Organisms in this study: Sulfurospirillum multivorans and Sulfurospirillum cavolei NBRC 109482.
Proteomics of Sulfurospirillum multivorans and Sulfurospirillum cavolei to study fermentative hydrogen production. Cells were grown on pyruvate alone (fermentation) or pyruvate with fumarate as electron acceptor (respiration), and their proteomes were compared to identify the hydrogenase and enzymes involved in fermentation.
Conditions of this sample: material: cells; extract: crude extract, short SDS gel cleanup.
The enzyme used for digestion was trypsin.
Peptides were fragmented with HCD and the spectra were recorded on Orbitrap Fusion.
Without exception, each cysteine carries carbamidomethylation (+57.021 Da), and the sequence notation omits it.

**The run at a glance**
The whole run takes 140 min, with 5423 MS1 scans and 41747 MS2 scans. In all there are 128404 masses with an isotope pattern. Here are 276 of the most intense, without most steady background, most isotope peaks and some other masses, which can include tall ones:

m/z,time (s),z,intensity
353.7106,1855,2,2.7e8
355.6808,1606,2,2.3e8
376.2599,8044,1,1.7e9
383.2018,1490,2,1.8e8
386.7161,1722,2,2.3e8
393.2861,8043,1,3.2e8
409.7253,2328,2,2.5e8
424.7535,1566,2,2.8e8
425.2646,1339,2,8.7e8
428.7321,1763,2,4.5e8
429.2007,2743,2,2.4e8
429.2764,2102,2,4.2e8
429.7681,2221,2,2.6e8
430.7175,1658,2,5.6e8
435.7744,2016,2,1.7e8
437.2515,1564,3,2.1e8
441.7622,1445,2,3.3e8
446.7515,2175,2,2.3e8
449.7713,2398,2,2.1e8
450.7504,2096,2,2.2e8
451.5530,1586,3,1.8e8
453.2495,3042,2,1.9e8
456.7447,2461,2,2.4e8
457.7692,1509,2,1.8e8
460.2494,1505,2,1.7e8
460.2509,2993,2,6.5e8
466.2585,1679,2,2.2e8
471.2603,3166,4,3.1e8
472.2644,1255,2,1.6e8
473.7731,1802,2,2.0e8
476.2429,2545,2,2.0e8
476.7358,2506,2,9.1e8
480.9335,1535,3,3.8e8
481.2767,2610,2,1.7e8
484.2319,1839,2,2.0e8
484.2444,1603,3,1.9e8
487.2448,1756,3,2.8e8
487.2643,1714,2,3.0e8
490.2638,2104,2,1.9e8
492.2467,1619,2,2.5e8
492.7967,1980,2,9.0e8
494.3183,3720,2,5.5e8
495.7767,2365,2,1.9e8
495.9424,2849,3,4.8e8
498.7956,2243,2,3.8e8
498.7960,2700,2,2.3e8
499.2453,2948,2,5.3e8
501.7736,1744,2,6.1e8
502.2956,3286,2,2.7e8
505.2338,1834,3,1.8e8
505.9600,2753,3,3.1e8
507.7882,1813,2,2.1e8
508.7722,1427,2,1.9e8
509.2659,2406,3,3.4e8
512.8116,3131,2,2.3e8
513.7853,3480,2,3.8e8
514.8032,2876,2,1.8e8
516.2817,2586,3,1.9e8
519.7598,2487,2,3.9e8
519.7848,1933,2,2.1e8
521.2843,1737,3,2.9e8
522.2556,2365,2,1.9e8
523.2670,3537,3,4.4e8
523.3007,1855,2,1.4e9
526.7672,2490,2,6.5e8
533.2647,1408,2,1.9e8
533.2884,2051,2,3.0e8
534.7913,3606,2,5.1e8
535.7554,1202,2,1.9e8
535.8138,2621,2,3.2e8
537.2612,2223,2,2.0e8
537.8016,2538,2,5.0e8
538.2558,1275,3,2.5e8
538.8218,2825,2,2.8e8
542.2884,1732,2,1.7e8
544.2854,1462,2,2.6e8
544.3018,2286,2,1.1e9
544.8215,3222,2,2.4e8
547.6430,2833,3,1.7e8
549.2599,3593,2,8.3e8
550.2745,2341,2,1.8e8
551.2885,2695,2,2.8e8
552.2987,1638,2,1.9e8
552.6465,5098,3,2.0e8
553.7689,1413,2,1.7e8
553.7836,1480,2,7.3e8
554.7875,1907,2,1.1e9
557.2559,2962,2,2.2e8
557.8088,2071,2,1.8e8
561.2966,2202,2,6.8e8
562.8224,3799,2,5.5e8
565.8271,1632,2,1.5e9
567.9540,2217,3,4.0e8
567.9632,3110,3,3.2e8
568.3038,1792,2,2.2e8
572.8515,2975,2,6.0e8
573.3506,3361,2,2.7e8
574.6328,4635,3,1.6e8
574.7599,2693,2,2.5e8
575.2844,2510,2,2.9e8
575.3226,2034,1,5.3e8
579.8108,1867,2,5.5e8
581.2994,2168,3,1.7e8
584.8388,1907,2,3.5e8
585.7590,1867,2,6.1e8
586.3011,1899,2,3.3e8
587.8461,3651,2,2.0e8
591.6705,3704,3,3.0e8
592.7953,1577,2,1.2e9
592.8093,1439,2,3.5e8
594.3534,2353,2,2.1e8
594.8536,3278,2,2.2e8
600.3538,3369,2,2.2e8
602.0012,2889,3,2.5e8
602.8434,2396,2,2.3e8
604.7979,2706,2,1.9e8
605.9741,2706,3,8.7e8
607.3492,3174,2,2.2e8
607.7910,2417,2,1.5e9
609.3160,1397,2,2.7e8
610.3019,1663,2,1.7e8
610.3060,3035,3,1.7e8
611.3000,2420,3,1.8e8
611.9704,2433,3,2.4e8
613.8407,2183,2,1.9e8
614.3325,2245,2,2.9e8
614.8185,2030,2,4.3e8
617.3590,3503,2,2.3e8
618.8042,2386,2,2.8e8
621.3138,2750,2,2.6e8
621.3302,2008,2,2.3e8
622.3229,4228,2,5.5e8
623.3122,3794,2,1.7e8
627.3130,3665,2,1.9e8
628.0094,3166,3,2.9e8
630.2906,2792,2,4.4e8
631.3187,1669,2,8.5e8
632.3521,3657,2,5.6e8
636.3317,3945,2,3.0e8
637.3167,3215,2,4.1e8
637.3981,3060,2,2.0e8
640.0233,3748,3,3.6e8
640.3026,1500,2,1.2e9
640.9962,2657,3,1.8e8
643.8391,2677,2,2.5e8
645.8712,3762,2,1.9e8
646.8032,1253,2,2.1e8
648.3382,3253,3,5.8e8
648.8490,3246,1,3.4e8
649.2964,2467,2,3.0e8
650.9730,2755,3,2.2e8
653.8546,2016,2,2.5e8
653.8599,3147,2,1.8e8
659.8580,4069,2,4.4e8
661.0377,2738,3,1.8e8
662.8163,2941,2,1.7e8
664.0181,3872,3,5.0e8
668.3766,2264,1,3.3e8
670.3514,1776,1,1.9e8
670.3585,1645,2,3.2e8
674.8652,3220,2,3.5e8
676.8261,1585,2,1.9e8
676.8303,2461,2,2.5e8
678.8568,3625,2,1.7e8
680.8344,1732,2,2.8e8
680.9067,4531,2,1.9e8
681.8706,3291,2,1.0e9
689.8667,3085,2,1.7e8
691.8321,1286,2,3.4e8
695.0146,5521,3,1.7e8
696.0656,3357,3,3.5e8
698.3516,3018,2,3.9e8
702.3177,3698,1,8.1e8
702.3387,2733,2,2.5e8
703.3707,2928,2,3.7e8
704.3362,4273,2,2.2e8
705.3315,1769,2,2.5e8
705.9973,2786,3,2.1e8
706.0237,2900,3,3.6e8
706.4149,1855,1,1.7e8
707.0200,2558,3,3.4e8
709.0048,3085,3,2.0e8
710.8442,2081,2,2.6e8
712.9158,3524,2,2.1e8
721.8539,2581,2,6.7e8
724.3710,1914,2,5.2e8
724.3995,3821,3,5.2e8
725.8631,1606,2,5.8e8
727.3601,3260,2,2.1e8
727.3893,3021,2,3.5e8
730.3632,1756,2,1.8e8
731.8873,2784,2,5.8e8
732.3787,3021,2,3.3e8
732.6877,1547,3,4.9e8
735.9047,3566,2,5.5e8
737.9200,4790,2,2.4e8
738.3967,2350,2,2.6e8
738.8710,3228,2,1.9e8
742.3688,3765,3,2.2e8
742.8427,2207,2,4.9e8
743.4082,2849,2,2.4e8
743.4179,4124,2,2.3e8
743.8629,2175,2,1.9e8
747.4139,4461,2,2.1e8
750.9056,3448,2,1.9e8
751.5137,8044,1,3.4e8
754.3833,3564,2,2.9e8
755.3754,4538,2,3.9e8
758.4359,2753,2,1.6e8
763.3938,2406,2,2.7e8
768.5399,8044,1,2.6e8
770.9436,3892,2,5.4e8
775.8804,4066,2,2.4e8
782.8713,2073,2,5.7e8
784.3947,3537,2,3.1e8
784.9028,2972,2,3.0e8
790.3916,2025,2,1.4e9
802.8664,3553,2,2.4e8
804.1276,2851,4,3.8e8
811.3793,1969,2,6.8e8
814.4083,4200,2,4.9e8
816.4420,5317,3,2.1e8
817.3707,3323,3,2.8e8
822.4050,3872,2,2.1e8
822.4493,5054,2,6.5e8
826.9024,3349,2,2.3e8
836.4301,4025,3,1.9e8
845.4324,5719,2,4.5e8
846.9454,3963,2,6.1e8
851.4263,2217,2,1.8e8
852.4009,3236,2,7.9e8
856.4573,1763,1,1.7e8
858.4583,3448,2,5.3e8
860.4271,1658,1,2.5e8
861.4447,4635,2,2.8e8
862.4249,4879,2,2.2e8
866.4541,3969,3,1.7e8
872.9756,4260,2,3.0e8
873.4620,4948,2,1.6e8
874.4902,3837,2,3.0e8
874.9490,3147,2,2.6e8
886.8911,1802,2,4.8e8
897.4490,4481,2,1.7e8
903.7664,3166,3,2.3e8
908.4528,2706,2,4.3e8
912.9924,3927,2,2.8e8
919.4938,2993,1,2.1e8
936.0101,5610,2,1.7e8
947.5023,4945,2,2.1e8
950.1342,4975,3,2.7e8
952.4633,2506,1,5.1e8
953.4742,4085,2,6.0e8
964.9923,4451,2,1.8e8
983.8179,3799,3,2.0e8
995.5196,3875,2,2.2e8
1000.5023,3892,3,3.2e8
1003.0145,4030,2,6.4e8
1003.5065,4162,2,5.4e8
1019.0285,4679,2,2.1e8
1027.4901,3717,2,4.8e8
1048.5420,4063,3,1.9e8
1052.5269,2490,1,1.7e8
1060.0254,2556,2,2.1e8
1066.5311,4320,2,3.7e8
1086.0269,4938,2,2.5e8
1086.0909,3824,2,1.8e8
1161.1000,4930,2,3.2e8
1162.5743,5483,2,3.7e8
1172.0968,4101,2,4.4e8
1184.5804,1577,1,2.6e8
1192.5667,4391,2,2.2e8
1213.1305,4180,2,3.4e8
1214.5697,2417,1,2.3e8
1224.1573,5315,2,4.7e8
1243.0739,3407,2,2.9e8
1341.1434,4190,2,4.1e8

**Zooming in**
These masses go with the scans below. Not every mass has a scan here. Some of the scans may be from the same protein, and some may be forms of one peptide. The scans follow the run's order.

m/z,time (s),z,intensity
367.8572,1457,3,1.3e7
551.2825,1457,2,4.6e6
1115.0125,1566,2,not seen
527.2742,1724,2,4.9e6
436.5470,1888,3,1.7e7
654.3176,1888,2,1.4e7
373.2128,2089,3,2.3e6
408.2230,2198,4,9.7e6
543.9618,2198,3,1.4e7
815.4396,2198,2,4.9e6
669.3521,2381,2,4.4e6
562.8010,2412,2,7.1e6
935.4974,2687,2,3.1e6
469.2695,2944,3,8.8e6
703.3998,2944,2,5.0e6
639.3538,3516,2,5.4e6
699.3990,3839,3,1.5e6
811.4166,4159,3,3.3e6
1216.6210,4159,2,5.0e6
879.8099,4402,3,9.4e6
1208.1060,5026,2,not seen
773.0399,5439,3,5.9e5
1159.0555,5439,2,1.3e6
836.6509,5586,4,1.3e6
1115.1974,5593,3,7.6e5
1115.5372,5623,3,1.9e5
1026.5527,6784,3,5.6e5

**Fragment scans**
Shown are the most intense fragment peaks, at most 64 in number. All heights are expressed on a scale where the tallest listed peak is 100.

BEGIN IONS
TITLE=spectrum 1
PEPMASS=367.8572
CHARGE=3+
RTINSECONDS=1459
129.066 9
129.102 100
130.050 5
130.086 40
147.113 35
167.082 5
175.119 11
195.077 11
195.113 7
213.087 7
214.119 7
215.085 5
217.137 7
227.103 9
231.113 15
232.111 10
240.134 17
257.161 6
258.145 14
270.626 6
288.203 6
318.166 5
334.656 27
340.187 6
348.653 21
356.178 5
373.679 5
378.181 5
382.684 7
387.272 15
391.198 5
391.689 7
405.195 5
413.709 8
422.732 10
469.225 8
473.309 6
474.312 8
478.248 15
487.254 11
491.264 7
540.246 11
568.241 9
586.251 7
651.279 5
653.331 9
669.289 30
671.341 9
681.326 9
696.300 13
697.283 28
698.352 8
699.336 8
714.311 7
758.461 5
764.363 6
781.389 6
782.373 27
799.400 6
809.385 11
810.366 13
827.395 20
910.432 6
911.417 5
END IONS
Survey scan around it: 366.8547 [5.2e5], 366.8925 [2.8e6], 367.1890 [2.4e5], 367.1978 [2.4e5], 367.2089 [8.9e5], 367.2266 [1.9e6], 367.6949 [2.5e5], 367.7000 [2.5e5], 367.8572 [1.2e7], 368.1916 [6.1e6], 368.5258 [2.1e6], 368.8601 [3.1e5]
Likeliest peptide: [+42.0106]-SRPLSDQEK (prob. 90%)
From: Glycogen phosphorylase, muscle form (PYGM, P00489, Oryctolagus cuniculus), a common contaminant
Annotation:
ion	m/z
y1-H2O	129.102
b1	130.050
y1-NH3	130.086
y1	147.113
b4-NH3++	240.134
y2-H2O	258.145
b7-NH3++	405.195
b7++	413.709
b8-H2O++	469.225
y8-NH3++	478.248
b6-NH3	681.326
b6	698.352
b7-NH3	809.385

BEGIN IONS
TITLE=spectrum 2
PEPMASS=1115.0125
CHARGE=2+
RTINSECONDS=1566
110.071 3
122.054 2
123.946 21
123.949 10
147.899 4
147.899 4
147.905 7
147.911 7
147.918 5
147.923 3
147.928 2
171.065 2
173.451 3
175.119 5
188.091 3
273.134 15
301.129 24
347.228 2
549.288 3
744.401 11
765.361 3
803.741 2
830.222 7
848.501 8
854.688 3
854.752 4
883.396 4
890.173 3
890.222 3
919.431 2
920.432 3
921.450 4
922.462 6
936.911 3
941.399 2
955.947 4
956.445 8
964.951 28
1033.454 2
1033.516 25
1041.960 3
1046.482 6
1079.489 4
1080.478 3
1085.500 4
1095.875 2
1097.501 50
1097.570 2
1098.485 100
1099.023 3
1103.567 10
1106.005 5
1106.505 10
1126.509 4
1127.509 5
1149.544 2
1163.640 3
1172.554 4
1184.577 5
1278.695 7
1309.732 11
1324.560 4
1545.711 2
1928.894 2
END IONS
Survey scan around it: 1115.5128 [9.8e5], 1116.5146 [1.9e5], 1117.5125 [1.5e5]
Likeliest peptide: HYPNTASQSAHNGVSESDSIK (prob. 90%)
From: DUF2335 domain-containing protein (SMUL_1161, A0AA86AKL9)
Annotation:
ion	m/z
immonium H	110.071
a2	273.134
b2	301.129
y3	347.228
y5	549.288
y7	765.361
y9	921.450
y19-H2O++	955.947
y19-NH3++	956.445
y19++	964.951
b20-NH3++	1033.454
b20++	1041.960
y20++	1046.482
p-H2O++	1106.005
p-NH3++	1106.505
y11	1172.554
y15	1545.711
y19	1928.894

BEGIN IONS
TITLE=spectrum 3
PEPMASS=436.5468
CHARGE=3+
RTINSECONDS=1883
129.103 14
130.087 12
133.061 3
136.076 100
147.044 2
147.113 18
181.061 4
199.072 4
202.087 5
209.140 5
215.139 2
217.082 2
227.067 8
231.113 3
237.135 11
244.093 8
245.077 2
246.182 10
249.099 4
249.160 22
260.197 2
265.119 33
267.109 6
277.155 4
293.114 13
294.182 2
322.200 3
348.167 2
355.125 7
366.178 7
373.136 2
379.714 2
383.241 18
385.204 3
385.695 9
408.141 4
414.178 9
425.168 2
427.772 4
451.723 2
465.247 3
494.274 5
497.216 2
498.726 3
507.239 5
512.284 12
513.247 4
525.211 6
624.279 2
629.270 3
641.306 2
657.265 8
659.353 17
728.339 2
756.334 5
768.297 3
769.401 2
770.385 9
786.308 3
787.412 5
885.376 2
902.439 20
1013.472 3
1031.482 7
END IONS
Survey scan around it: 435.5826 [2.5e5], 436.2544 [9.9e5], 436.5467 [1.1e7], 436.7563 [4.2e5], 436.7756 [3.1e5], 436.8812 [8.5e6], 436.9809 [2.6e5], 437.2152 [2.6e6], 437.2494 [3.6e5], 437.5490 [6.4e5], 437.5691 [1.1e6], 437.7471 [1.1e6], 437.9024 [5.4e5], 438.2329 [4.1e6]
Likeliest peptide: IYEDQFEHVK (prob. 99%)
From: DUF2335 domain-containing protein (SMUL_1161, A0AA86AKL9)
Annotation:
ion	m/z
y1-H2O	129.103
y1-NH3	130.087
immonium Y	136.076
y1	147.113
int. HV-CO	209.140
int. ED-CO	217.082
int. ED-H2O	227.067
int. HV	237.135
int. DQ	244.093
int. ED	245.077
y2	246.182
int. EH-H2O	249.099
a2	249.160
int. YE-CO	265.119
int. EH	267.109
b2	277.155
int. YE	293.114
int. EHV-H2O	348.167
int. EDQ-H2O	355.125
int. EHV	366.178
int. EDQ	373.136
y3	383.241
y6-H2O++	385.204
y6-NH3++	385.695
int. YED	408.141
int. FEH	414.178
y7++	451.723
y4-H2O	494.274
y8-H2O++	507.239
y4	512.284
int. FEHV	513.247
y5	659.353
y6-H2O	769.401
y6-NH3	770.385
y6	787.412
y7	902.439
y8-H2O	1013.472
y8	1031.482

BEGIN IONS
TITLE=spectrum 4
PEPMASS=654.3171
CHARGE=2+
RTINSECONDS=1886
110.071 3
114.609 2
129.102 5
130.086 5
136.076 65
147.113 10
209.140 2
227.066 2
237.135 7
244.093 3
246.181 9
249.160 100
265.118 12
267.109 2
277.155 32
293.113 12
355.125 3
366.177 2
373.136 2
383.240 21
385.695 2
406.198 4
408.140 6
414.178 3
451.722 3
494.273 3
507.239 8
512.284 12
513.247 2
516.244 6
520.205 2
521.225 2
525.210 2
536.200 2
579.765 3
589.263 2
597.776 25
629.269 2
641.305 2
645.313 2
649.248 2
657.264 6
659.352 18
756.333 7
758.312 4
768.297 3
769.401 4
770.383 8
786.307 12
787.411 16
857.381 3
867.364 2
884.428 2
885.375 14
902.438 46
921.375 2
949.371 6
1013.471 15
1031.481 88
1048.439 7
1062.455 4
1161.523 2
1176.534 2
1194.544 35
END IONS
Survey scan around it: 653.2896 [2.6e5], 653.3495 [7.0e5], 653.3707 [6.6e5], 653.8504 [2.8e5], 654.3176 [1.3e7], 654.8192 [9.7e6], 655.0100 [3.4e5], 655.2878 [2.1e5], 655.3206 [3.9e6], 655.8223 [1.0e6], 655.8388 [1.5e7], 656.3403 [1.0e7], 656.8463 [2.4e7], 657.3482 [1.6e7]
The same neutral mass as scan 3, in a different charge state and at about the same time. Recurring here: that scan's y2, y3, y4, y5, y6, y7, y7++ and y8.
Likeliest peptide: IYEDQFEHVK (prob. 99%)
From: DUF2335 domain-containing protein (SMUL_1161, A0AA86AKL9)
Annotation:
ion	m/z
immonium H	110.071
y1-H2O	129.102
y1-NH3	130.086
immonium Y	136.076
y1	147.113
int. HV-CO	209.140
int. HV	237.135
int. DQ	244.093
y2	246.181
a2	249.160
int. YE-CO	265.118
int. EH	267.109
b2	277.155
int. YE	293.113
int. EDQ-H2O	355.125
int. EHV	366.177
int. EDQ	373.136
y3	383.240
y6-NH3++	385.695
b3	406.198
int. YED	408.140
int. FEH	414.178
y7++	451.722
y4-H2O	494.273
y8-H2O++	507.239
y4	512.284
int. FEHV	513.247
y8++	516.244
int. EDQF	520.205
b4	521.225
int. YEDQ	536.200
y9-NH3++	589.263
y9++	597.776
p-H2O++	645.313
y5	659.352
y6-H2O	769.401
y6-NH3	770.383
y6	787.411
y7-H2O	884.428
y7	902.438
y8-H2O	1013.471
y8	1031.481
b8	1062.455
b9	1161.523
y9-H2O	1176.534
y9	1194.544

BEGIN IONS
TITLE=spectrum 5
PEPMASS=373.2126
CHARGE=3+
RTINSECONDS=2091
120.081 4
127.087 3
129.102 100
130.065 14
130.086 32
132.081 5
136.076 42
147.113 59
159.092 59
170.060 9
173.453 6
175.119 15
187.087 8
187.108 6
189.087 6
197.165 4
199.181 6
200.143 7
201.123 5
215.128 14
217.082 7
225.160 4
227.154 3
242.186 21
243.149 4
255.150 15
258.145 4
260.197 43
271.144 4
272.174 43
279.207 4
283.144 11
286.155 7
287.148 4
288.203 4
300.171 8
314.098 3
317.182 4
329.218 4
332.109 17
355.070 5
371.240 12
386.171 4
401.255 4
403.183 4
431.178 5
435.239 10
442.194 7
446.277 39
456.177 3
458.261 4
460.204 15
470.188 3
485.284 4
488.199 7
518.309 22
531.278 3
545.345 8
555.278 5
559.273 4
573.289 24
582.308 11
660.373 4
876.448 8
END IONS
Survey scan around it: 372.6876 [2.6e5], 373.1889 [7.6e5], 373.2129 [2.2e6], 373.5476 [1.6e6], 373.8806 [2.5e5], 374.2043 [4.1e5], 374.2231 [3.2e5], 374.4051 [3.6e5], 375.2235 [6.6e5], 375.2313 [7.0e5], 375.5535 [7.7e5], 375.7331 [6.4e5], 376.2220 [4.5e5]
Likeliest peptide: LKSEDVWLK (prob. 99%)
From: Orotidine 5'-phosphate decarboxylase (pyrF, A0AA86AQ13)
Annotation:
ion	m/z
y1-H2O	129.102
y1-NH3	130.086
y1	147.113
immonium W	159.092
y3-NH3++	215.128
b2-NH3	225.160
b2	242.186
y2	260.197
b5++	287.148
int. SED-H2O	314.098
b3	329.218
int. SED	332.109
int. SEDV	431.178
y3	446.277
b4	458.261
int. KSED	460.204
y4	545.345
b5-H2O	555.278
b5	573.289
y5	660.373
y7	876.448

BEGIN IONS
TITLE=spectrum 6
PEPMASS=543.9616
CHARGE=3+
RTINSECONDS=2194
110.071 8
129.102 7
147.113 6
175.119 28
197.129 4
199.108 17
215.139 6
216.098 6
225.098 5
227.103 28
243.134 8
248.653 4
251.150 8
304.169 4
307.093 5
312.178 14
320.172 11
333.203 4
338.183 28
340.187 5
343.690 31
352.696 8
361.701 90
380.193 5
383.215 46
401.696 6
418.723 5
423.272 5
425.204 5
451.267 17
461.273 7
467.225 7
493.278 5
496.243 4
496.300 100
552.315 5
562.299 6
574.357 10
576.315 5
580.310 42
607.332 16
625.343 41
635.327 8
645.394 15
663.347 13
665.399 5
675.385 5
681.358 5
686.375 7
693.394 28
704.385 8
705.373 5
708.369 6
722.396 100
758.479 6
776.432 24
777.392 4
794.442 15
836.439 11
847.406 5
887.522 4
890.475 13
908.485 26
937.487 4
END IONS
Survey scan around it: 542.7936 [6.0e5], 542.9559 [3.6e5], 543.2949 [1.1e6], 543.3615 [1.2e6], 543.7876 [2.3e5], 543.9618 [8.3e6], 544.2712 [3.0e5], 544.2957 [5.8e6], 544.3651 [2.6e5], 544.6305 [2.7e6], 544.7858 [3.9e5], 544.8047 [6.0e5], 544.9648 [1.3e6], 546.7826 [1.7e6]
Likeliest peptide: LSHLELTNPELAHR (prob. 99%)
From: DUF2335 domain-containing protein (SMUL_1161, A0AA86AKL9)
Annotation:
ion	m/z
immonium H	110.071
y1	175.119
int. LT-H2O	197.129
int. PE-CO	199.108
int. LT	215.139
int. TN	216.098
int. SH	225.098
int. PE	227.103
int. LE	243.134
y4++	248.653
int. HL	251.150
y5-H2O++	304.169
y2	312.178
b3-H2O	320.172
b3	338.183
int. PEL	340.187
y6-H2O++	352.696
y6++	361.701
int. HLE	380.193
y3	383.215
y7++	418.723
a4	423.272
b4	451.267
int. SHLE	467.225
int. HLEL	493.278
y4	496.300
a5	552.315
b5-H2O	562.299
b5	580.310
y5-H2O	607.332
y5	625.343
a6	665.399
b6-H2O	675.385
b6	693.394
y6-H2O	704.385
y6-NH3	705.373
y6	722.396
b7-H2O	776.432
b7	794.442
y7	836.439
b8-H2O	890.475
b8	908.485
y8	937.487

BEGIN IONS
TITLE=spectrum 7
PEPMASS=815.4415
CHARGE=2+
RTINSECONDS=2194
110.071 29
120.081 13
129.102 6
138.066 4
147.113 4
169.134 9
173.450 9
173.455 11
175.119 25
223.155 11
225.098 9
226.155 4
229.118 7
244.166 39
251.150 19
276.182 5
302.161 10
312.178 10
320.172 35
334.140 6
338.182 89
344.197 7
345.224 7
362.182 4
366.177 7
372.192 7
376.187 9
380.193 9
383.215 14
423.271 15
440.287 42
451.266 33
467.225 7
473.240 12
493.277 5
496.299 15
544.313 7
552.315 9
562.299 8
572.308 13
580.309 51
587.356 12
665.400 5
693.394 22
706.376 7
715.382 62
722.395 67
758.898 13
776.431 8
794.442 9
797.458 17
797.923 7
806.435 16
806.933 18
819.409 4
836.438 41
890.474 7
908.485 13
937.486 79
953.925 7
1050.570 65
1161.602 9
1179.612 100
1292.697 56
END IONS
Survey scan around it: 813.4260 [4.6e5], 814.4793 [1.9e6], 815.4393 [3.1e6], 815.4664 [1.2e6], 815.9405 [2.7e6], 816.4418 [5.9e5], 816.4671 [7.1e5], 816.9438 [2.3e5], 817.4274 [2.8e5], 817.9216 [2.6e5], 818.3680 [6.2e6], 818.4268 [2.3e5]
The same neutral mass as scan 6, at another charge and at about the same time. Shared peaks include that scan's b8, y1, y2, y3, y4, y6, y7 and y8.
Likeliest peptide: LSHLELTNPELAHR (prob. 99%)
From: DUF2335 domain-containing protein (SMUL_1161, A0AA86AKL9)
Annotation:
ion	m/z
immonium H	110.071
y1	175.119
int. HL-CO	223.155
int. SH	225.098
int. HL	251.150
y2	312.178
b3-H2O	320.172
b3	338.182
int. HLE-H2O	362.182
int. HLE	380.193
y3	383.215
a4	423.271
b4	451.266
int. SHLE	467.225
int. HLEL	493.277
y4	496.299
a5	552.315
b5-H2O	562.299
b5	580.309
a6	665.400
b6	693.394
y12-H2O++	706.376
y12++	715.382
y6	722.395
y13++	758.898
b7-H2O	776.431
b7	794.442
p-H2O++	806.435
p-NH3++	806.933
y7-NH3	819.409
y7	836.438
b8-H2O	890.474
b8	908.485
y8	937.486
y9	1050.570
y10-H2O	1161.602
y10	1179.612
y11	1292.697

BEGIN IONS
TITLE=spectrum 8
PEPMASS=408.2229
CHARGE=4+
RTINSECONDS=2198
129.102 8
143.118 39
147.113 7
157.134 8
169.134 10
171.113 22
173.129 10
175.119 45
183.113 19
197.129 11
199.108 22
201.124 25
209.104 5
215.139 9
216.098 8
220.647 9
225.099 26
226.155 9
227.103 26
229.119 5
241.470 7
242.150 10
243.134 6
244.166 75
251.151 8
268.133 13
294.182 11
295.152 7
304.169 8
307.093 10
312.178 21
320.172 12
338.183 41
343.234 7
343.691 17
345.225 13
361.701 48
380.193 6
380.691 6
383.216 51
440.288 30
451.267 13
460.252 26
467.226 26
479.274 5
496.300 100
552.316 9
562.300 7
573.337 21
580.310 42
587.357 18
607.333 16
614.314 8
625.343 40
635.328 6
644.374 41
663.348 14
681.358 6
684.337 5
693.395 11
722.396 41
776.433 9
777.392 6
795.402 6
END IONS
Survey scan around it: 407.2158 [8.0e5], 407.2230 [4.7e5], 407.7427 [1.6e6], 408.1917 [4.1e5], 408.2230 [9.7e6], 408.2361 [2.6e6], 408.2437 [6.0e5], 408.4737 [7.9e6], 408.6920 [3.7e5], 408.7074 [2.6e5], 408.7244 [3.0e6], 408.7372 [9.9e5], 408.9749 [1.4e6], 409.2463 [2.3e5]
Same neutral mass as scan 6, at another charge and at about the same time. Recurring here: scan 6's b6, y1, y2, y3, y4, y5, y6 and y6++.
Likeliest peptide: LSHLELTNPELAHR (prob. 99%)
From: DUF2335 domain-containing protein (SMUL_1161, A0AA86AKL9)
Annotation:
ion	m/z
a2	173.129
y1	175.119
b2-H2O	183.113
int. LT-H2O	197.129
int. PE-CO	199.108
b2	201.124
int. AH	209.104
int. LT	215.139
int. TN	216.098
int. SH	225.099
int. PE	227.103
y6+++	241.470
int. LE	243.134
int. HL	251.151
y2-NH3	295.152
y5-H2O++	304.169
y2	312.178
b3-H2O	320.172
b3	338.183
y6++	361.701
int. HLE	380.193
y3	383.216
b4	451.267
int. SHLE	467.226
y4-NH3	479.274
y4	496.300
a5	552.316
b5-H2O	562.300
b5	580.310
y5-H2O	607.333
y5	625.343
b6	693.395
y6	722.396
b7-H2O	776.433
Looks chimeric with: GLALDVAR (2+, m/z 407.74): b2 171.113, b3 242.150, y3 345.225, y4 460.252, y5 573.337, y6 644.374

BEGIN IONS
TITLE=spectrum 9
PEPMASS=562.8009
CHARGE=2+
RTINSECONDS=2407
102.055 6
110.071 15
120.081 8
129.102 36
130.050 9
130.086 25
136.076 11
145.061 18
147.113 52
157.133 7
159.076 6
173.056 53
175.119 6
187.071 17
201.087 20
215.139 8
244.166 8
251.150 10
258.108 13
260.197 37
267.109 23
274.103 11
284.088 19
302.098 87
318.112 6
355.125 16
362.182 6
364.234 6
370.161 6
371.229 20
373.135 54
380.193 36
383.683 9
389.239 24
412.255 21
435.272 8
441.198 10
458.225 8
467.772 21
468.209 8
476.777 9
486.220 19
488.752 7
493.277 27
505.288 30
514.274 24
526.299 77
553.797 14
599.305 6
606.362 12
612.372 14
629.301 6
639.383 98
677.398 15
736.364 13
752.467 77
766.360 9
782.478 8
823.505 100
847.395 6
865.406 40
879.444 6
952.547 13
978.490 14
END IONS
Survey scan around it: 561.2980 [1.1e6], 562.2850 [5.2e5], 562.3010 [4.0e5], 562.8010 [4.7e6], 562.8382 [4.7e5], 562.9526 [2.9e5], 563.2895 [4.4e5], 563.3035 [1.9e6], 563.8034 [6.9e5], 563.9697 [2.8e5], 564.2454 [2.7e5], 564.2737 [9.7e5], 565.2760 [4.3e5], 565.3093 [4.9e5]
Likeliest peptide: DGEALLHEIK (prob. 99%)
From: Orotidine 5'-phosphate decarboxylase (pyrF, A0AA86AQ13)
Annotation:
ion	m/z
immonium E	102.055
immonium H	110.071
y1-H2O	129.102
y1-NH3	130.086
a2	145.061
y1	147.113
int. GE-CO	159.076
b2	173.056
int. GE	187.071
int. EA	201.087
int. LH	251.150
int. GEA	258.108
y2	260.197
int. HE	267.109
a3	274.103
b3-H2O	284.088
b3	302.098
b4-H2O	355.125
int. LHE-H2O	362.182
int. LLH	364.234
y3-H2O	371.229
b4	373.135
int. LHE	380.193
y3	389.239
y7++	412.255
int. ALLH	435.272
a5	458.225
y8-H2O++	467.772
b5-H2O	468.209
y8++	476.777
b5	486.220
int. LLHE	493.277
y9++	505.288
y4	526.299
p-H2O++	553.797
b6	599.305
y5	639.383
b7	736.364
y6	752.467
y7	823.505
b8-H2O	847.395
b8	865.406
y8	952.547
b9	978.490

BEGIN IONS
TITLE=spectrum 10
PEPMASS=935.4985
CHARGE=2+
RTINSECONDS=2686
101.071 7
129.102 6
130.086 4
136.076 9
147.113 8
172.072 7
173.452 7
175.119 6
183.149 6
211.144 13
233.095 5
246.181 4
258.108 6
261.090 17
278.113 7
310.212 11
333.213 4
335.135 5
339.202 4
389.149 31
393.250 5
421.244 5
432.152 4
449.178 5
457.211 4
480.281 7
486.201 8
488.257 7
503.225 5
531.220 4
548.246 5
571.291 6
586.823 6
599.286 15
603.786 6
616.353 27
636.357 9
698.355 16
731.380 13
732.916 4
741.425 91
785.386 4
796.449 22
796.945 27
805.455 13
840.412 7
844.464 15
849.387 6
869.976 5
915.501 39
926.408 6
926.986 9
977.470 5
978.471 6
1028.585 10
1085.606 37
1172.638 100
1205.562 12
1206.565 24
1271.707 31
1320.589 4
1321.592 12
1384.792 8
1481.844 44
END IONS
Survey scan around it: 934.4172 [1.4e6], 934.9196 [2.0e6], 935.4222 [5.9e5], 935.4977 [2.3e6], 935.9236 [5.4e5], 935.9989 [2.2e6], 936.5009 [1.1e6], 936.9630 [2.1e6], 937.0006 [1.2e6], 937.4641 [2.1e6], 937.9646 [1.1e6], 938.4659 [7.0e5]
Likeliest peptide: no confident match

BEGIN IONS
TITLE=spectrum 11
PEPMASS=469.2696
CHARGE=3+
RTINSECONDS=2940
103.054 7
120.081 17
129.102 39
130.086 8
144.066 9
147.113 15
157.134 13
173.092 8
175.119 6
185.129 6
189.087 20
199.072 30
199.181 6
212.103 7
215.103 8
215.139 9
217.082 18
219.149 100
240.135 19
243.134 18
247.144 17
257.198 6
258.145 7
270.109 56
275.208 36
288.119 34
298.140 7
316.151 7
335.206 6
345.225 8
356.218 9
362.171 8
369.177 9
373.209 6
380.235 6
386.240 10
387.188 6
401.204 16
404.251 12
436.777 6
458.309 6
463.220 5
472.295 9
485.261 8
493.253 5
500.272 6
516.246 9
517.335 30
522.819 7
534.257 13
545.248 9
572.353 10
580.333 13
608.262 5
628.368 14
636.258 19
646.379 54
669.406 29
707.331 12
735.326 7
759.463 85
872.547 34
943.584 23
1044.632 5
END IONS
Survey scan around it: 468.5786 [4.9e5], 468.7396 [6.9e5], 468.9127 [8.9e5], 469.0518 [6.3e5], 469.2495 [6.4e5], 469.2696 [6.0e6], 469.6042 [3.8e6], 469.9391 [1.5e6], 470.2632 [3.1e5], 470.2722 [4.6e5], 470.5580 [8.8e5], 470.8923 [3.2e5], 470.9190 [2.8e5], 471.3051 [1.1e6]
Likeliest peptide: FVDTAIIELEKK (prob. 99%)
From: DUF2335 domain-containing protein (SMUL_1161, A0AA86AKL9)
Annotation:
ion	m/z
immonium F	120.081
y1-H2O	129.102
y1-NH3	130.086
y1	147.113
int. AI-CO	157.134
int. TA	173.092
int. AI	185.129
int. DT-CO	189.087
int. DT-H2O	199.072
int. VD	215.103
int. IE-CO	215.139
int. DT	217.082
a2	219.149
int. EK-H2O	240.135
int. IE	243.134
b2	247.144
y2-H2O	257.198
int. EK	258.145
int. DTA-H2O	270.109
y2	275.208
int. DTA	288.119
int. VDT-H2O	298.140
int. VDT	316.151
int. IIE	356.218
b3	362.171
y6++	380.235
y3-H2O	386.240
int. VDTA	387.188
int. DTAI	401.204
y3	404.251
y7++	436.777
b4	463.220
y8++	472.295
int. IELE	485.261
int. ELEK	500.272
b5-H2O	516.246
y4	517.335
y9++	522.819
b5	534.257
y10++	580.333
y5-H2O	628.368
y5	646.379
y6	759.463
y7	872.547
y8	943.584
y9	1044.632

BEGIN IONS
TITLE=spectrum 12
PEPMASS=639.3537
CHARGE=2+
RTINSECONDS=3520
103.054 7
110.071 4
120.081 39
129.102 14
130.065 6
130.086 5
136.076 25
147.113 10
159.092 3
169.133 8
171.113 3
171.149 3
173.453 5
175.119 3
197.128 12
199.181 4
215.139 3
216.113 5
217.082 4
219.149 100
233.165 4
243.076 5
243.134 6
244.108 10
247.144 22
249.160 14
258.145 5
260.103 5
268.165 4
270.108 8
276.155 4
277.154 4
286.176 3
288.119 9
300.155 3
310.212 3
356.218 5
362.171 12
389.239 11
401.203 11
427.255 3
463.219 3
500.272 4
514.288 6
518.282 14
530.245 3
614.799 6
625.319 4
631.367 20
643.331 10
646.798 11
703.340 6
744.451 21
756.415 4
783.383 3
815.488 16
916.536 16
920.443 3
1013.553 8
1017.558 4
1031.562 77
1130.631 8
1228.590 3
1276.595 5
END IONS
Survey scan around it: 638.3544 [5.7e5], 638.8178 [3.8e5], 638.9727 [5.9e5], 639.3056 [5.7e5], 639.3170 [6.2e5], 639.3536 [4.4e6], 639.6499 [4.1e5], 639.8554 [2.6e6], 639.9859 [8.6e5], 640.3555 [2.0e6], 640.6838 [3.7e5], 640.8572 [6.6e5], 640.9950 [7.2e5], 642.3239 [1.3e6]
Relative to scan 11, this peptide measures about 128.09 Da lighter. The peaks in common include that scan's b2, b3, b4 and y1. Moved by the same mass: scan 11's y3 to 276.155 (y2 here), y4 to 389.239 (y3 here), y5 to 518.282 (y4 here), y6 to 631.367 (y5 here), y7 to 744.451 (y6 here).
Likeliest peptide: FVDTAIIELEK (prob. 99%)
From: DUF2335 domain-containing protein (SMUL_1161, A0AA86AKL9)
Annotation:
ion	m/z
immonium F	120.081
y1-H2O	129.102
y1-NH3	130.086
y1	147.113
int. IE-CO	215.139
int. DT	217.082
a2	219.149
int. IE	243.134
b2	247.144
y2-H2O	258.145
int. TAI-H2O	268.165
int. DTA-H2O	270.108
y2	276.155
int. TAI	286.176
int. DTA	288.119
int. IIE	356.218
b3	362.171
y3	389.239
int. DTAI	401.203
int. AIIE	427.255
b4	463.219
y4-H2O	500.272
y4	518.282
y5	631.367
y6	744.451
y7	815.488
y8	916.536
y9-H2O	1013.553
y9	1031.562
y10	1130.631

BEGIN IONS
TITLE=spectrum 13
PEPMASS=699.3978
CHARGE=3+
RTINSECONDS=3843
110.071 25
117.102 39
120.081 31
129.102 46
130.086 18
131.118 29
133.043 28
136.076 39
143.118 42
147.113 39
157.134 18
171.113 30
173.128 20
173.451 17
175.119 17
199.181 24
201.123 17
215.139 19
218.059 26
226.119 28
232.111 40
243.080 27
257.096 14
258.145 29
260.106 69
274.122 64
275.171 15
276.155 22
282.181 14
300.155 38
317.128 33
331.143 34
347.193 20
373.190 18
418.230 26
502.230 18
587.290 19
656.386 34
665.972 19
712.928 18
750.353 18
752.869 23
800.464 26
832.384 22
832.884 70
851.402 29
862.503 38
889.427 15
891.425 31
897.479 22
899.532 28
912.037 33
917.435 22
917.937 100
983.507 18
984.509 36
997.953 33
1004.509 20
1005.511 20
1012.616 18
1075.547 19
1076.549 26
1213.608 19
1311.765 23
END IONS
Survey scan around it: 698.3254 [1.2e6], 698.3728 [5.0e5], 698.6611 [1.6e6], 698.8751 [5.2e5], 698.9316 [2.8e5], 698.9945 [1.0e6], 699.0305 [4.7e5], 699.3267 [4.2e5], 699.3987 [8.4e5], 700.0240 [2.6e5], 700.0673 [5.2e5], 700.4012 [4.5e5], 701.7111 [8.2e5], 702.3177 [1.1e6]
Likeliest peptide: LCVALDLPSKAENIALIQK (prob. 90%)
From: Orotidine 5'-phosphate decarboxylase (pyrF, A0AA86AQ13)
Annotation:
ion	m/z
y1-H2O	129.102
y1-NH3	130.086
immonium C(cam)	133.043
y1	147.113
y2-NH3	258.145
b2	274.122
y2	275.171
b3	373.190
y12++	656.386
y13++	712.928
y16++	862.503
y17++	912.037
y12	1311.765
Looks chimeric with: VCGICGYAHAIACIEAAEK (3+, m/z 698.33): b2 260.106, y2 276.155, b3 317.128, y3 347.193, y4 418.230, y8 891.425, y9 1004.509, y10 1075.547

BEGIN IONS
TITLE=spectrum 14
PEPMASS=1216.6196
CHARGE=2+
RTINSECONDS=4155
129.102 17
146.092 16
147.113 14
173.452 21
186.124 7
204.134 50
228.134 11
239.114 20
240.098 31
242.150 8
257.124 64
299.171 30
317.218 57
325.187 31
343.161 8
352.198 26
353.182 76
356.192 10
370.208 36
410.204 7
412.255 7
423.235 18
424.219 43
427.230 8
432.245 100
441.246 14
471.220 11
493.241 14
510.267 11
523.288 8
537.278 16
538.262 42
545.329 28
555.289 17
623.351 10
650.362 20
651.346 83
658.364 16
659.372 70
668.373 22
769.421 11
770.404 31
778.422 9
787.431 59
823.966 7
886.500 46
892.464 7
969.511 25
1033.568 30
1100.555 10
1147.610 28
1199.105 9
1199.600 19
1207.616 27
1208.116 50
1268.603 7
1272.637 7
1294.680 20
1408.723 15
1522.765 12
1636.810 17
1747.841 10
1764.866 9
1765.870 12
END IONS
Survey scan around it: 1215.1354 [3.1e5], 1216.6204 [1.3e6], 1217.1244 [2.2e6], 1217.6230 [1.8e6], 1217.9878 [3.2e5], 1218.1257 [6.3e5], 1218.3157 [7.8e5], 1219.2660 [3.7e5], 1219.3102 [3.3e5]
Likeliest peptide: QQIANIQNNNFNFVQNIDLGK (prob. 99%)
From: DUF2335 domain-containing protein (SMUL_1161, A0AA86AKL9)
Annotation:
ion	m/z
y1-H2O	129.102
y1	147.113
y2-H2O	186.124
y2	204.134
int. NI	228.134
b2-H2O	239.114
b2-NH3	240.098
int. QI	242.150
b2	257.124
int. IAN	299.171
y3	317.218
int. NID	343.161
b3-H2O	352.198
b3-NH3	353.182
int. NIQ	356.192
b3	370.208
int. IANI	412.255
b4-H2O	423.235
b4-NH3	424.219
int. QIAN	427.230
y4	432.245
b4	441.246
int. QNID	471.220
b5-H2O	537.278
b5-NH3	538.262
y5	545.329
b5	555.289
b6-H2O	650.362
b6-NH3	651.346
y6	659.372
b6	668.373
y7-H2O	769.421
y7-NH3	770.404
b7-H2O	778.422
y7	787.431
y8	886.500
b8-H2O	892.464
y9	1033.568
y10	1147.610
p-H2O++	1207.616
p-NH3++	1208.116
b11-NH3	1268.603
y11	1294.680
y12	1408.723
y13	1522.765
y14	1636.810
y15-NH3	1747.841
y15	1764.866
y15 13C	1765.870

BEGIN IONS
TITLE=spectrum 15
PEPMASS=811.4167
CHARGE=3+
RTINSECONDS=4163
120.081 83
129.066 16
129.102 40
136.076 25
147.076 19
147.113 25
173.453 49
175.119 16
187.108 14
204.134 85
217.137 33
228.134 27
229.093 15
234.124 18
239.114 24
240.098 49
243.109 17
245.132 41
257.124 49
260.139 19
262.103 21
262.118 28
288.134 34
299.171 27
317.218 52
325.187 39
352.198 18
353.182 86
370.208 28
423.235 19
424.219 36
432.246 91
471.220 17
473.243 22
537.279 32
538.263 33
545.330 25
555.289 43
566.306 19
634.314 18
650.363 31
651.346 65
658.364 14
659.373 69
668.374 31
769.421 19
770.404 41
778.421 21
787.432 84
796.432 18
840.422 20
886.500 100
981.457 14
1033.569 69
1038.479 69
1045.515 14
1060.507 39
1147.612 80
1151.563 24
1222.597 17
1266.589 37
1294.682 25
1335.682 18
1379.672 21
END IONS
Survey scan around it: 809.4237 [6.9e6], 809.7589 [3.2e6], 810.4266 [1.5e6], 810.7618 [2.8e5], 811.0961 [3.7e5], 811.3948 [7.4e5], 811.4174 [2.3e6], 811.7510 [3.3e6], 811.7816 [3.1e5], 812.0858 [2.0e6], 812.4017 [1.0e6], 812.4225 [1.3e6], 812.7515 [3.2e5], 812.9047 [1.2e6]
Same neutral mass as scan 14, at another charge and at about the same time. The peaks in common include that scan's y4, y5, y6, y7, y8, y9, y10 and y11.
Likeliest peptide: QQIANIQNNNFNFVQNIDLGK (prob. 99%)
From: DUF2335 domain-containing protein (SMUL_1161, A0AA86AKL9)
Annotation:
ion	m/z
immonium F	120.081
y1-H2O	129.102
y1	147.113
y2-NH3	187.108
y2	204.134
int. NI	228.134
int. NN	229.093
int. NF-CO	234.124
b2-H2O	239.114
b2-NH3	240.098
int. QN	243.109
b2	257.124
int. NF	262.118
int. IAN	299.171
y3	317.218
b3-H2O	352.198
b3-NH3	353.182
b3	370.208
b4-H2O	423.235
b4-NH3	424.219
y4	432.246
int. QNID	471.220
b5-H2O	537.279
b5-NH3	538.263
y5	545.330
b5	555.289
b6-H2O	650.363
b6-NH3	651.346
y6	659.373
b6	668.374
y7-H2O	769.421
y7-NH3	770.404
b7-H2O	778.421
y7	787.432
b7	796.432
y8	886.500
y9	1033.569
y10	1147.612
y11	1294.682

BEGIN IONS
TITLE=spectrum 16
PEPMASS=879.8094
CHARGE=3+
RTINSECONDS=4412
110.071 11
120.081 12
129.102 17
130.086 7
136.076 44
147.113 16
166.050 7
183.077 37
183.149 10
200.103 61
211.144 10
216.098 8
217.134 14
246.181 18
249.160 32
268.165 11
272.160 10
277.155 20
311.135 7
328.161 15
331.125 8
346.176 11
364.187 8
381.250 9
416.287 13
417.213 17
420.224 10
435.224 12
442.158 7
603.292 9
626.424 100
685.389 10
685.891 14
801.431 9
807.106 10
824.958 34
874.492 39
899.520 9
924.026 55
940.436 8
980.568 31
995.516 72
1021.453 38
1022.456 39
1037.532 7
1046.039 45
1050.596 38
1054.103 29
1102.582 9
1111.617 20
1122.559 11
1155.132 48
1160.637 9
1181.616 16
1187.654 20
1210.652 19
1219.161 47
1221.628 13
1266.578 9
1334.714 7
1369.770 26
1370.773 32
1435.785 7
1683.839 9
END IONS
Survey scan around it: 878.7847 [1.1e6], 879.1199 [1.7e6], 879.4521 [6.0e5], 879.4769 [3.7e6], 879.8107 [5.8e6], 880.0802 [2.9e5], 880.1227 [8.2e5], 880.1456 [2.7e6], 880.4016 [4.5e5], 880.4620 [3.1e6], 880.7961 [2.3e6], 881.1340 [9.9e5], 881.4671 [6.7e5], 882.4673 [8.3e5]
Likeliest peptide: AQQSDFIVVGRPIYYSADPLGIVK selected as M+1 (prob. 99%)
From: Orotidine 5'-phosphate decarboxylase (pyrF, A0AA86AQ13)
Annotation:
ion	m/z
immonium F	120.081
y1-H2O	129.102
y1-NH3	130.086
immonium Y	136.076
y1	147.113
b2-NH3	183.077
int. PI-CO	183.149
b2	200.103
int. PI	211.144
int. QS	216.098
y2	246.181
int. IY-CO	249.160
int. PLG	268.165
int. IY	277.155
b3-NH3	311.135
b3	328.161
int. QSD	331.125
int. PLGI	381.250
y4	416.287
y6	626.424
y15++	824.958
y16++	874.492
y9	899.520
y17++	924.026
y18++	980.568
y19++	1054.103
y20++	1111.617
y21++	1155.132
y22-NH3++	1210.652
y22++	1219.161
y13	1435.785

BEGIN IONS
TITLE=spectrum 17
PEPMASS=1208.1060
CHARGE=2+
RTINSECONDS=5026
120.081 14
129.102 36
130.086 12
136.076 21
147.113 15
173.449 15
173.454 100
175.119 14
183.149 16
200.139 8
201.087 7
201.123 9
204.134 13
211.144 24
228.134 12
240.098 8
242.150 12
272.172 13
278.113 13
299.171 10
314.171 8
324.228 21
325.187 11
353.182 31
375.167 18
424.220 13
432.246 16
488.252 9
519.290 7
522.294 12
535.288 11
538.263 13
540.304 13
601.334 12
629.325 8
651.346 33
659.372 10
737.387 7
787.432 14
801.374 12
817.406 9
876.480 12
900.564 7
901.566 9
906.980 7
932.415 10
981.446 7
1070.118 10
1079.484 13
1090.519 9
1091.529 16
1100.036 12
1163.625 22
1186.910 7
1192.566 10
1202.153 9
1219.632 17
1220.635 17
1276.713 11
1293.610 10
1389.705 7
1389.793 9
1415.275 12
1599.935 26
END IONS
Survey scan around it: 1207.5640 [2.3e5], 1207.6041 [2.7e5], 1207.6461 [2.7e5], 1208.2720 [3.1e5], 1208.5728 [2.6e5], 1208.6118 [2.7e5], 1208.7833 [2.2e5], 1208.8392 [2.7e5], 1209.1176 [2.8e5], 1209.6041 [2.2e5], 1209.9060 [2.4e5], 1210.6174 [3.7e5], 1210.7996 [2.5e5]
Against scan 14, the neutral mass is about 17.03 Da lighter. Recurring here: that scan's y1, y2, y4, y6 and y7. Shifted by that mass: that scan's b2 to 240.098, b3 to 353.182, b4 to 424.220, b5 to 538.263, b6 to 651.346.
Likeliest peptide: [-17.0265]-QQIANIQNNNFNFVQNIDLGK (prob. 99%)
From: DUF2335 domain-containing protein (SMUL_1161, A0AA86AKL9)
Annotation:
ion	m/z
immonium F	120.081
y1-H2O	129.102
y1-NH3	130.086
y1	147.113
y2	204.134
b2	240.098
int. IAN	299.171
a3	325.187
b3	353.182
b4	424.220
y4	432.246
b5	538.263
b6	651.346
y6	659.372
y7	787.432

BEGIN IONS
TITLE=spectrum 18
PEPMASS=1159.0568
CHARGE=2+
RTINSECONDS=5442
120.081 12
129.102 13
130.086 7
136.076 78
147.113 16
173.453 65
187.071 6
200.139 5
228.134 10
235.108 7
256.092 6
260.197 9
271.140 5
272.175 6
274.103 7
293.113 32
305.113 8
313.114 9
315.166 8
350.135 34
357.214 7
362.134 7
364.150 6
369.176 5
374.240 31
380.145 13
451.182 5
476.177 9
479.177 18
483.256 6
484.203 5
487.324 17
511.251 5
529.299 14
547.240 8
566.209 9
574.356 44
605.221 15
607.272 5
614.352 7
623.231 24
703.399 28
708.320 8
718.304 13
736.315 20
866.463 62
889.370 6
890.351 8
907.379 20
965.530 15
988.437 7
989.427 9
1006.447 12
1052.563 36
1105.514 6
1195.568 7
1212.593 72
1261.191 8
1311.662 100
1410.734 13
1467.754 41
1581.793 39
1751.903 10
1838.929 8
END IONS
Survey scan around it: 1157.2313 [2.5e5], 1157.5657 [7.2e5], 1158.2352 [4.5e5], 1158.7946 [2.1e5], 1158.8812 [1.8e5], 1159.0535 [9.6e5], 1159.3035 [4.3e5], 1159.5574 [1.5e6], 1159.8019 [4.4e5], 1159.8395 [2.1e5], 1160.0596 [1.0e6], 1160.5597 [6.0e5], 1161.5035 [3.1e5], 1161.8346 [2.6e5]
Likeliest peptide: DAYESGLNGVVCSVYESLNIK (prob. 99%)
From: Orotidine 5'-phosphate decarboxylase (pyrF, A0AA86AQ13)
Annotation:
ion	m/z
y1-H2O	129.102
y1-NH3	130.086
immonium Y	136.076
y1	147.113
b2	187.071
int. LN-CO	200.139
int. LN	228.134
int. AY	235.108
int. ESG-H2O	256.092
y2	260.197
int. NGV	271.140
int. ESG	274.103
int. YE	293.113
int. SLN	315.166
b3	350.135
y3-NH3	357.214
int. YES-H2O	362.134
int. AYE	364.150
y3	374.240
int. YES	380.145
a4	451.182
b4	479.177
y4	487.324
b5	566.209
y5	574.356
b6-H2O	605.221
b6	623.231
y6	703.399
a7	708.320
b7-H2O	718.304
b7	736.315
y7	866.463
b9-H2O	889.370
b9-NH3	890.351
b9	907.379
y8	965.530
b10-H2O	988.437
b10-NH3	989.427
b10	1006.447
y9	1052.563
b11	1105.514
y10-NH3	1195.568
y10	1212.593
y11	1311.662
y12	1410.734
y13	1467.754
y14	1581.793
y16	1751.903
y17	1838.929

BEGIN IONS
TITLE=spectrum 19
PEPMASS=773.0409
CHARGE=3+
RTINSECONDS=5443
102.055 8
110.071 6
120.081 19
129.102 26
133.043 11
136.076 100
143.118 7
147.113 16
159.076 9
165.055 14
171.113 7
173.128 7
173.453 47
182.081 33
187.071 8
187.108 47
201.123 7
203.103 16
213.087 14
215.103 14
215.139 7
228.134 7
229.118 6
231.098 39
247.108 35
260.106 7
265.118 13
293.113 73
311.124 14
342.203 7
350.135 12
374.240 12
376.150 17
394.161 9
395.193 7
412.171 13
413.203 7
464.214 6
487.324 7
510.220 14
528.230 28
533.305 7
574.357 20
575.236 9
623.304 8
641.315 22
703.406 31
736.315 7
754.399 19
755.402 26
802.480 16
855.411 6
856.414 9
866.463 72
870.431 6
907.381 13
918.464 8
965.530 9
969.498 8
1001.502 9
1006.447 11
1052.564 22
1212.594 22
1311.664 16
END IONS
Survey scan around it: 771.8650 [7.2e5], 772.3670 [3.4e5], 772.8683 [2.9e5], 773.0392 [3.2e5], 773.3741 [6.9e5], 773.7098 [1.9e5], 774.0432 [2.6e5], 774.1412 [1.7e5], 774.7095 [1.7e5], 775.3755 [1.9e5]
The same neutral mass as scan 18, at another charge and at about the same time. The peaks in common include scan 18's y3, y4, y5, y7, y8, y9, y10 and y11.
Likeliest peptide: DAYESGLNGVVCSVYESLNIK (prob. 99%)
From: Orotidine 5'-phosphate decarboxylase (pyrF, A0AA86AQ13)
Annotation:
ion	m/z
immonium E	102.055
y1-H2O	129.102
immonium C(cam)	133.043
immonium Y	136.076
y1	147.113
a2	159.076
b2	187.071
b3	350.135
y3	374.240
y4	487.324
y5	574.357
b7	736.315
y7	866.463
b9	907.381
y8	965.530
b10	1006.447
y9	1052.564
y10	1212.594
y11	1311.664

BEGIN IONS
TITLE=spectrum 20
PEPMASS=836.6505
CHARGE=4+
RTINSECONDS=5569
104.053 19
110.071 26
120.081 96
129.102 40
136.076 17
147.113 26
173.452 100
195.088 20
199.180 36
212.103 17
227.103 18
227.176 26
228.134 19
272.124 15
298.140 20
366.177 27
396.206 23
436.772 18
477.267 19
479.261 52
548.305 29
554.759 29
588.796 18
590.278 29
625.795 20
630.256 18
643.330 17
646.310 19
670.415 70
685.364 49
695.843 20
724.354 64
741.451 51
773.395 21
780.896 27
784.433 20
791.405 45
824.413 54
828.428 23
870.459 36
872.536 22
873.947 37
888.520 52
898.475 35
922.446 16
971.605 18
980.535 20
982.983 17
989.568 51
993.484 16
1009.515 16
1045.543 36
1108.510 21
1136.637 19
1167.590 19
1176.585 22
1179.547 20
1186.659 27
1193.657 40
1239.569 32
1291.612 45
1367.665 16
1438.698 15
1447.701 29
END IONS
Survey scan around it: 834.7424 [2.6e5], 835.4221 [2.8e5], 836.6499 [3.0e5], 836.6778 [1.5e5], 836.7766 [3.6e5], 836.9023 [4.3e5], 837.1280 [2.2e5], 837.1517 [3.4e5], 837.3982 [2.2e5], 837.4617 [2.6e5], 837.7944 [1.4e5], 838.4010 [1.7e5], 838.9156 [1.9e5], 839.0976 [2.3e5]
Likeliest peptide: IHDIPNTMADAAESMVSLGVDMFNVHASSGVK (prob. 99%)
From: Orotidine 5'-phosphate decarboxylase (pyrF, A0AA86AQ13)
Annotation:
ion	m/z
immonium M	104.053
immonium H	110.071
immonium F	120.081
y1-H2O	129.102
y1	147.113
int. PN	212.103
int. AAE	272.124
b3	366.177
b7++	396.206
y5	477.267
b4	479.261
y6	548.305
b10++	554.759
y11++	588.796
b11++	590.278
b12++	625.795
int. PNTMAD	630.256
y12++	646.310
y7	685.364
y13++	695.843
y14++	724.354
b7-H2O	773.395
y15++	780.896
y8	784.433
b7	791.405
y16++	824.413
y17++	873.947
y9	898.475
b8	922.446
y19++	982.983
b9	993.484
y10	1045.543
b10	1108.510
y11	1176.585
b11	1179.547
y12	1291.612
y14	1447.701
Looks chimeric with: IITEGEINPEAFGFTFAPLEAIK (3+, m/z 836.44): b2 227.176, b6 643.330, y6 670.415, y7 741.451, b8 870.459, y8 888.520, y9 989.568, y10 1136.637, b11 1167.590, y11 1193.657

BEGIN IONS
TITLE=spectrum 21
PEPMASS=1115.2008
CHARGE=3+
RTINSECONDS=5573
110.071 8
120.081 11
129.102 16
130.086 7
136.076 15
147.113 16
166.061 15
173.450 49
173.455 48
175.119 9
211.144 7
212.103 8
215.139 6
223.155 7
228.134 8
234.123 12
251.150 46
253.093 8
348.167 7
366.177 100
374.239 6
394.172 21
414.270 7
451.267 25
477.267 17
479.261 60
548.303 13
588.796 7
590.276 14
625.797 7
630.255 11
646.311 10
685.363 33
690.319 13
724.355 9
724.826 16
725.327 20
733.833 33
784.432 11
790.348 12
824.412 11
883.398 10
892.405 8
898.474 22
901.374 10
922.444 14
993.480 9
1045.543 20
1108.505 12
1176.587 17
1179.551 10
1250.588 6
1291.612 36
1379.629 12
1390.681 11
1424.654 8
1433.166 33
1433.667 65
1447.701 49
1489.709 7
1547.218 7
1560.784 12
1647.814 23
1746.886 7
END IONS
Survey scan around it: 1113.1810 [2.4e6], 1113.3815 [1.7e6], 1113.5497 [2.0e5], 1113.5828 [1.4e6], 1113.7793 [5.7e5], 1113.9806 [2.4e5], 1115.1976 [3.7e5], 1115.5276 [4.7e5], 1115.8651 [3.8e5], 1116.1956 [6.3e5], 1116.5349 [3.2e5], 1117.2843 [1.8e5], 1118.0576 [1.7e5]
The same neutral mass as scan 20, in a different charge state and at about the same time. The peaks in common include that scan's y10, y11, y11++, y12, y12++, y14, y14++ and y16++.
Likeliest peptide: IHDIPNTMADAAESMVSLGVDMFNVHASSGVK (prob. 99%)
From: Orotidine 5'-phosphate decarboxylase (pyrF, A0AA86AQ13)
Annotation:
ion	m/z
immonium H	110.071
immonium F	120.081
y1-H2O	129.102
y1-NH3	130.086
y1	147.113
int. IP	211.144
int. PN	212.103
a2	223.155
b2	251.150
int. HD	253.093
b3-H2O	348.167
b3	366.177
a4	451.267
y5	477.267
b4	479.261
y6	548.303
y11++	588.796
b11++	590.276
b12++	625.797
int. PNTMAD	630.255
y12++	646.311
y7	685.363
b13++	690.319
y14++	724.355
b14-H2O++	724.826
b14-H2O++ 13C	725.327
b14++	733.833
y8	784.432
b15-H2O++	790.348
y16++	824.412
b17-H2O++	883.398
b17++	892.405
y9	898.474
b8	922.444
b9	993.480
y10	1045.543
b10	1108.505
y11	1176.587
b11	1179.551
b12	1250.588
y12	1291.612
b13	1379.629
y13	1390.681
y28-NH3++	1424.654
y28++	1433.166
y28++ 13C	1433.667
y14	1447.701
y29++	1489.709
y30++	1547.218
y15	1560.784
y16	1647.814
y17	1746.886

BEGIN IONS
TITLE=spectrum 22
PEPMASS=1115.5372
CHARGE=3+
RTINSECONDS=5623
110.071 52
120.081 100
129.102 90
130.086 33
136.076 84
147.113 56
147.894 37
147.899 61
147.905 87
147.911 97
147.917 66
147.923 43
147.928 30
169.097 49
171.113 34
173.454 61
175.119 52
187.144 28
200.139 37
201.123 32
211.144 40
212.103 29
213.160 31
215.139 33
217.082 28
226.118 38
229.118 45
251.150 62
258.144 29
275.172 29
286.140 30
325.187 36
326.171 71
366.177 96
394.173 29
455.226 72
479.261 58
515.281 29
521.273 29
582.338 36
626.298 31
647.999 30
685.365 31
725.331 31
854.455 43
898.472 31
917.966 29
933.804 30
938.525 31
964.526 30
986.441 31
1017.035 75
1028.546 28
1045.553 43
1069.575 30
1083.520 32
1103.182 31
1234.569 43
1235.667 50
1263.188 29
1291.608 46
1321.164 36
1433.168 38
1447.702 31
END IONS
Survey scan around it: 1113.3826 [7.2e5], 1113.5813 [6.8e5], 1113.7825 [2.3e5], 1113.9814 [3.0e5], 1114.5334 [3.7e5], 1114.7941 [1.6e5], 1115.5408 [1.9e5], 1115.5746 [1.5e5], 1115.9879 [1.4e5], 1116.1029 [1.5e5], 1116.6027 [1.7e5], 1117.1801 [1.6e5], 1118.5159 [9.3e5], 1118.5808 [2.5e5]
Likeliest peptide: IHDIPNTMADAAESMVSLGVDMFNVHASSGVK selected as M+1 (prob. 90%)
From: Orotidine 5'-phosphate decarboxylase (pyrF, A0AA86AQ13)
Annotation:
ion	m/z
immonium H	110.071
immonium F	120.081
y1-H2O	129.102
y1-NH3	130.086
y1	147.113
b2	251.150
int. SLG	258.144
int. IPN	325.187
int. DIP	326.171
b3	366.177
b4	479.261
y7	685.365
y9	898.472
y10	1045.553
y12	1291.608
y28++	1433.168
y14	1447.702

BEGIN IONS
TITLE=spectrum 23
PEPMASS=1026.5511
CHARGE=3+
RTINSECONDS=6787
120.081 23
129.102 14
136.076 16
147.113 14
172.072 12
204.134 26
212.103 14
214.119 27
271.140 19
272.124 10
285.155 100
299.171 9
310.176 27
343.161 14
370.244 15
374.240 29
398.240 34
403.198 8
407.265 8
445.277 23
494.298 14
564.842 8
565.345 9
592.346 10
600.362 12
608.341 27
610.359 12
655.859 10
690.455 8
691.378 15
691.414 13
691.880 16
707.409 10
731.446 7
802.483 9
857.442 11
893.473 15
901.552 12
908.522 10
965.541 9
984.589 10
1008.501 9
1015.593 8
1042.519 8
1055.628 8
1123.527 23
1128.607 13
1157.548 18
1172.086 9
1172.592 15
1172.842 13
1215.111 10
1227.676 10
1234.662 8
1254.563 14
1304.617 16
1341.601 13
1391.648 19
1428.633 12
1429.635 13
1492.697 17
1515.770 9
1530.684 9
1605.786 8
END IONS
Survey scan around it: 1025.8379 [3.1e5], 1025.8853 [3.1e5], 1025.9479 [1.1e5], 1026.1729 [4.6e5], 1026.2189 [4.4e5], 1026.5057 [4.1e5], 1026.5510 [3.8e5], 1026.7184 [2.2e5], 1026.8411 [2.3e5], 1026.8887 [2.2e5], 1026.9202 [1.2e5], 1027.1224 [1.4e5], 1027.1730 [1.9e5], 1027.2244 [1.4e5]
Likeliest peptide: VNALPNPPIVLAVTALTSFDNASFEAIYK selected as M+2 (prob. 99%)
From: Orotidine 5'-phosphate decarboxylase (pyrF, A0AA86AQ13)
Annotation:
ion	m/z
immonium F	120.081
y1-H2O	129.102
immonium Y	136.076
y1	147.113
b2	214.119
b3	285.155
int. NAL	299.171
y2	310.176
a4	370.244
b4	398.240
int. PPIV	407.265
y4	494.298
y7	857.442
b10	1015.593
y9	1042.519
y10	1157.548
y11	1304.617
y12	1391.648
y13	1492.697
y14	1605.786

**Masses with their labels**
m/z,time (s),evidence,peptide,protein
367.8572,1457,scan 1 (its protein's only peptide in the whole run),[+42.0106]-SRPLSDQEK,"PYGM of Oryctolagus cuniculus, a contaminant (rests on one peptide)"
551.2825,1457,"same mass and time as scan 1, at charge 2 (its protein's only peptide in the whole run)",[+42.0106]-SRPLSDQEK,"PYGM of Oryctolagus cuniculus, a contaminant (rests on one peptide)"
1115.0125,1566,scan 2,HYPNTASQSAHNGVSESDSIK,DUF2335 domain-containing protein (A0AA86AKL9)
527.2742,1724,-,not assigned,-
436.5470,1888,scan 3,IYEDQFEHVK,DUF2335 domain-containing protein (A0AA86AKL9)
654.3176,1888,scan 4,IYEDQFEHVK,DUF2335 domain-containing protein (A0AA86AKL9)
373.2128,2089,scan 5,LKSEDVWLK,pyrF
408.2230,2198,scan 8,LSHLELTNPELAHR,DUF2335 domain-containing protein (A0AA86AKL9)
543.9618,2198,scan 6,LSHLELTNPELAHR,DUF2335 domain-containing protein (A0AA86AKL9)
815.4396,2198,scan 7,LSHLELTNPELAHR,DUF2335 domain-containing protein (A0AA86AKL9)
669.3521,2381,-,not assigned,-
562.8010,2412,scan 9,DGEALLHEIK,pyrF
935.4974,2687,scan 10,not assigned,-
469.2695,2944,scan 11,FVDTAIIELEKK,DUF2335 domain-containing protein (A0AA86AKL9)
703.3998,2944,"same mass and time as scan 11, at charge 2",FVDTAIIELEKK,DUF2335 domain-containing protein (A0AA86AKL9)
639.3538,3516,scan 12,FVDTAIIELEK,DUF2335 domain-containing protein (A0AA86AKL9)
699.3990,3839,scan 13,LCVALDLPSKAENIALIQK,pyrF
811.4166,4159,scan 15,QQIANIQNNNFNFVQNIDLGK,DUF2335 domain-containing protein (A0AA86AKL9)
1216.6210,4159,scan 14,QQIANIQNNNFNFVQNIDLGK,DUF2335 domain-containing protein (A0AA86AKL9)
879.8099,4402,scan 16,AQQSDFIVVGRPIYYSADPLGIVK selected as M+1,pyrF
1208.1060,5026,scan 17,[-17.0265]-QQIANIQNNNFNFVQNIDLGK,DUF2335 domain-containing protein (A0AA86AKL9)
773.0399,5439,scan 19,DAYESGLNGVVCSVYESLNIK,pyrF
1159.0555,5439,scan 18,DAYESGLNGVVCSVYESLNIK,pyrF
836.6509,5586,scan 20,IHDIPNTMADAAESMVSLGVDMFNVHASSGVK,pyrF
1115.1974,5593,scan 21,IHDIPNTMADAAESMVSLGVDMFNVHASSGVK,pyrF
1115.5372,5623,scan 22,IHDIPNTMADAAESMVSLGVDMFNVHASSGVK selected as M+1,pyrF
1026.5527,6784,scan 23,VNALPNPPIVLAVTALTSFDNASFEAIYK selected as M+2,pyrF

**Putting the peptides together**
- Scans 2, 3, 4, 6, 7, 8, 11, 12, 14, 15 and 17: 6 peptides of DUF2335 domain-containing protein (SMUL_1161, A0AA86AKL9). These scans cover residues 9-64 and 68-89 of its 159 residues.
- Scans 5, 9, 13, 16, 18, 19, 20, 21, 22 and 23: 7 peptides of Orotidine 5'-phosphate decarboxylase (pyrF, A0AA86AQ13). These scans cover residues 3-30, 39-48, 62-93, 102-130, 143-163 and 198-221 of its 227 residues.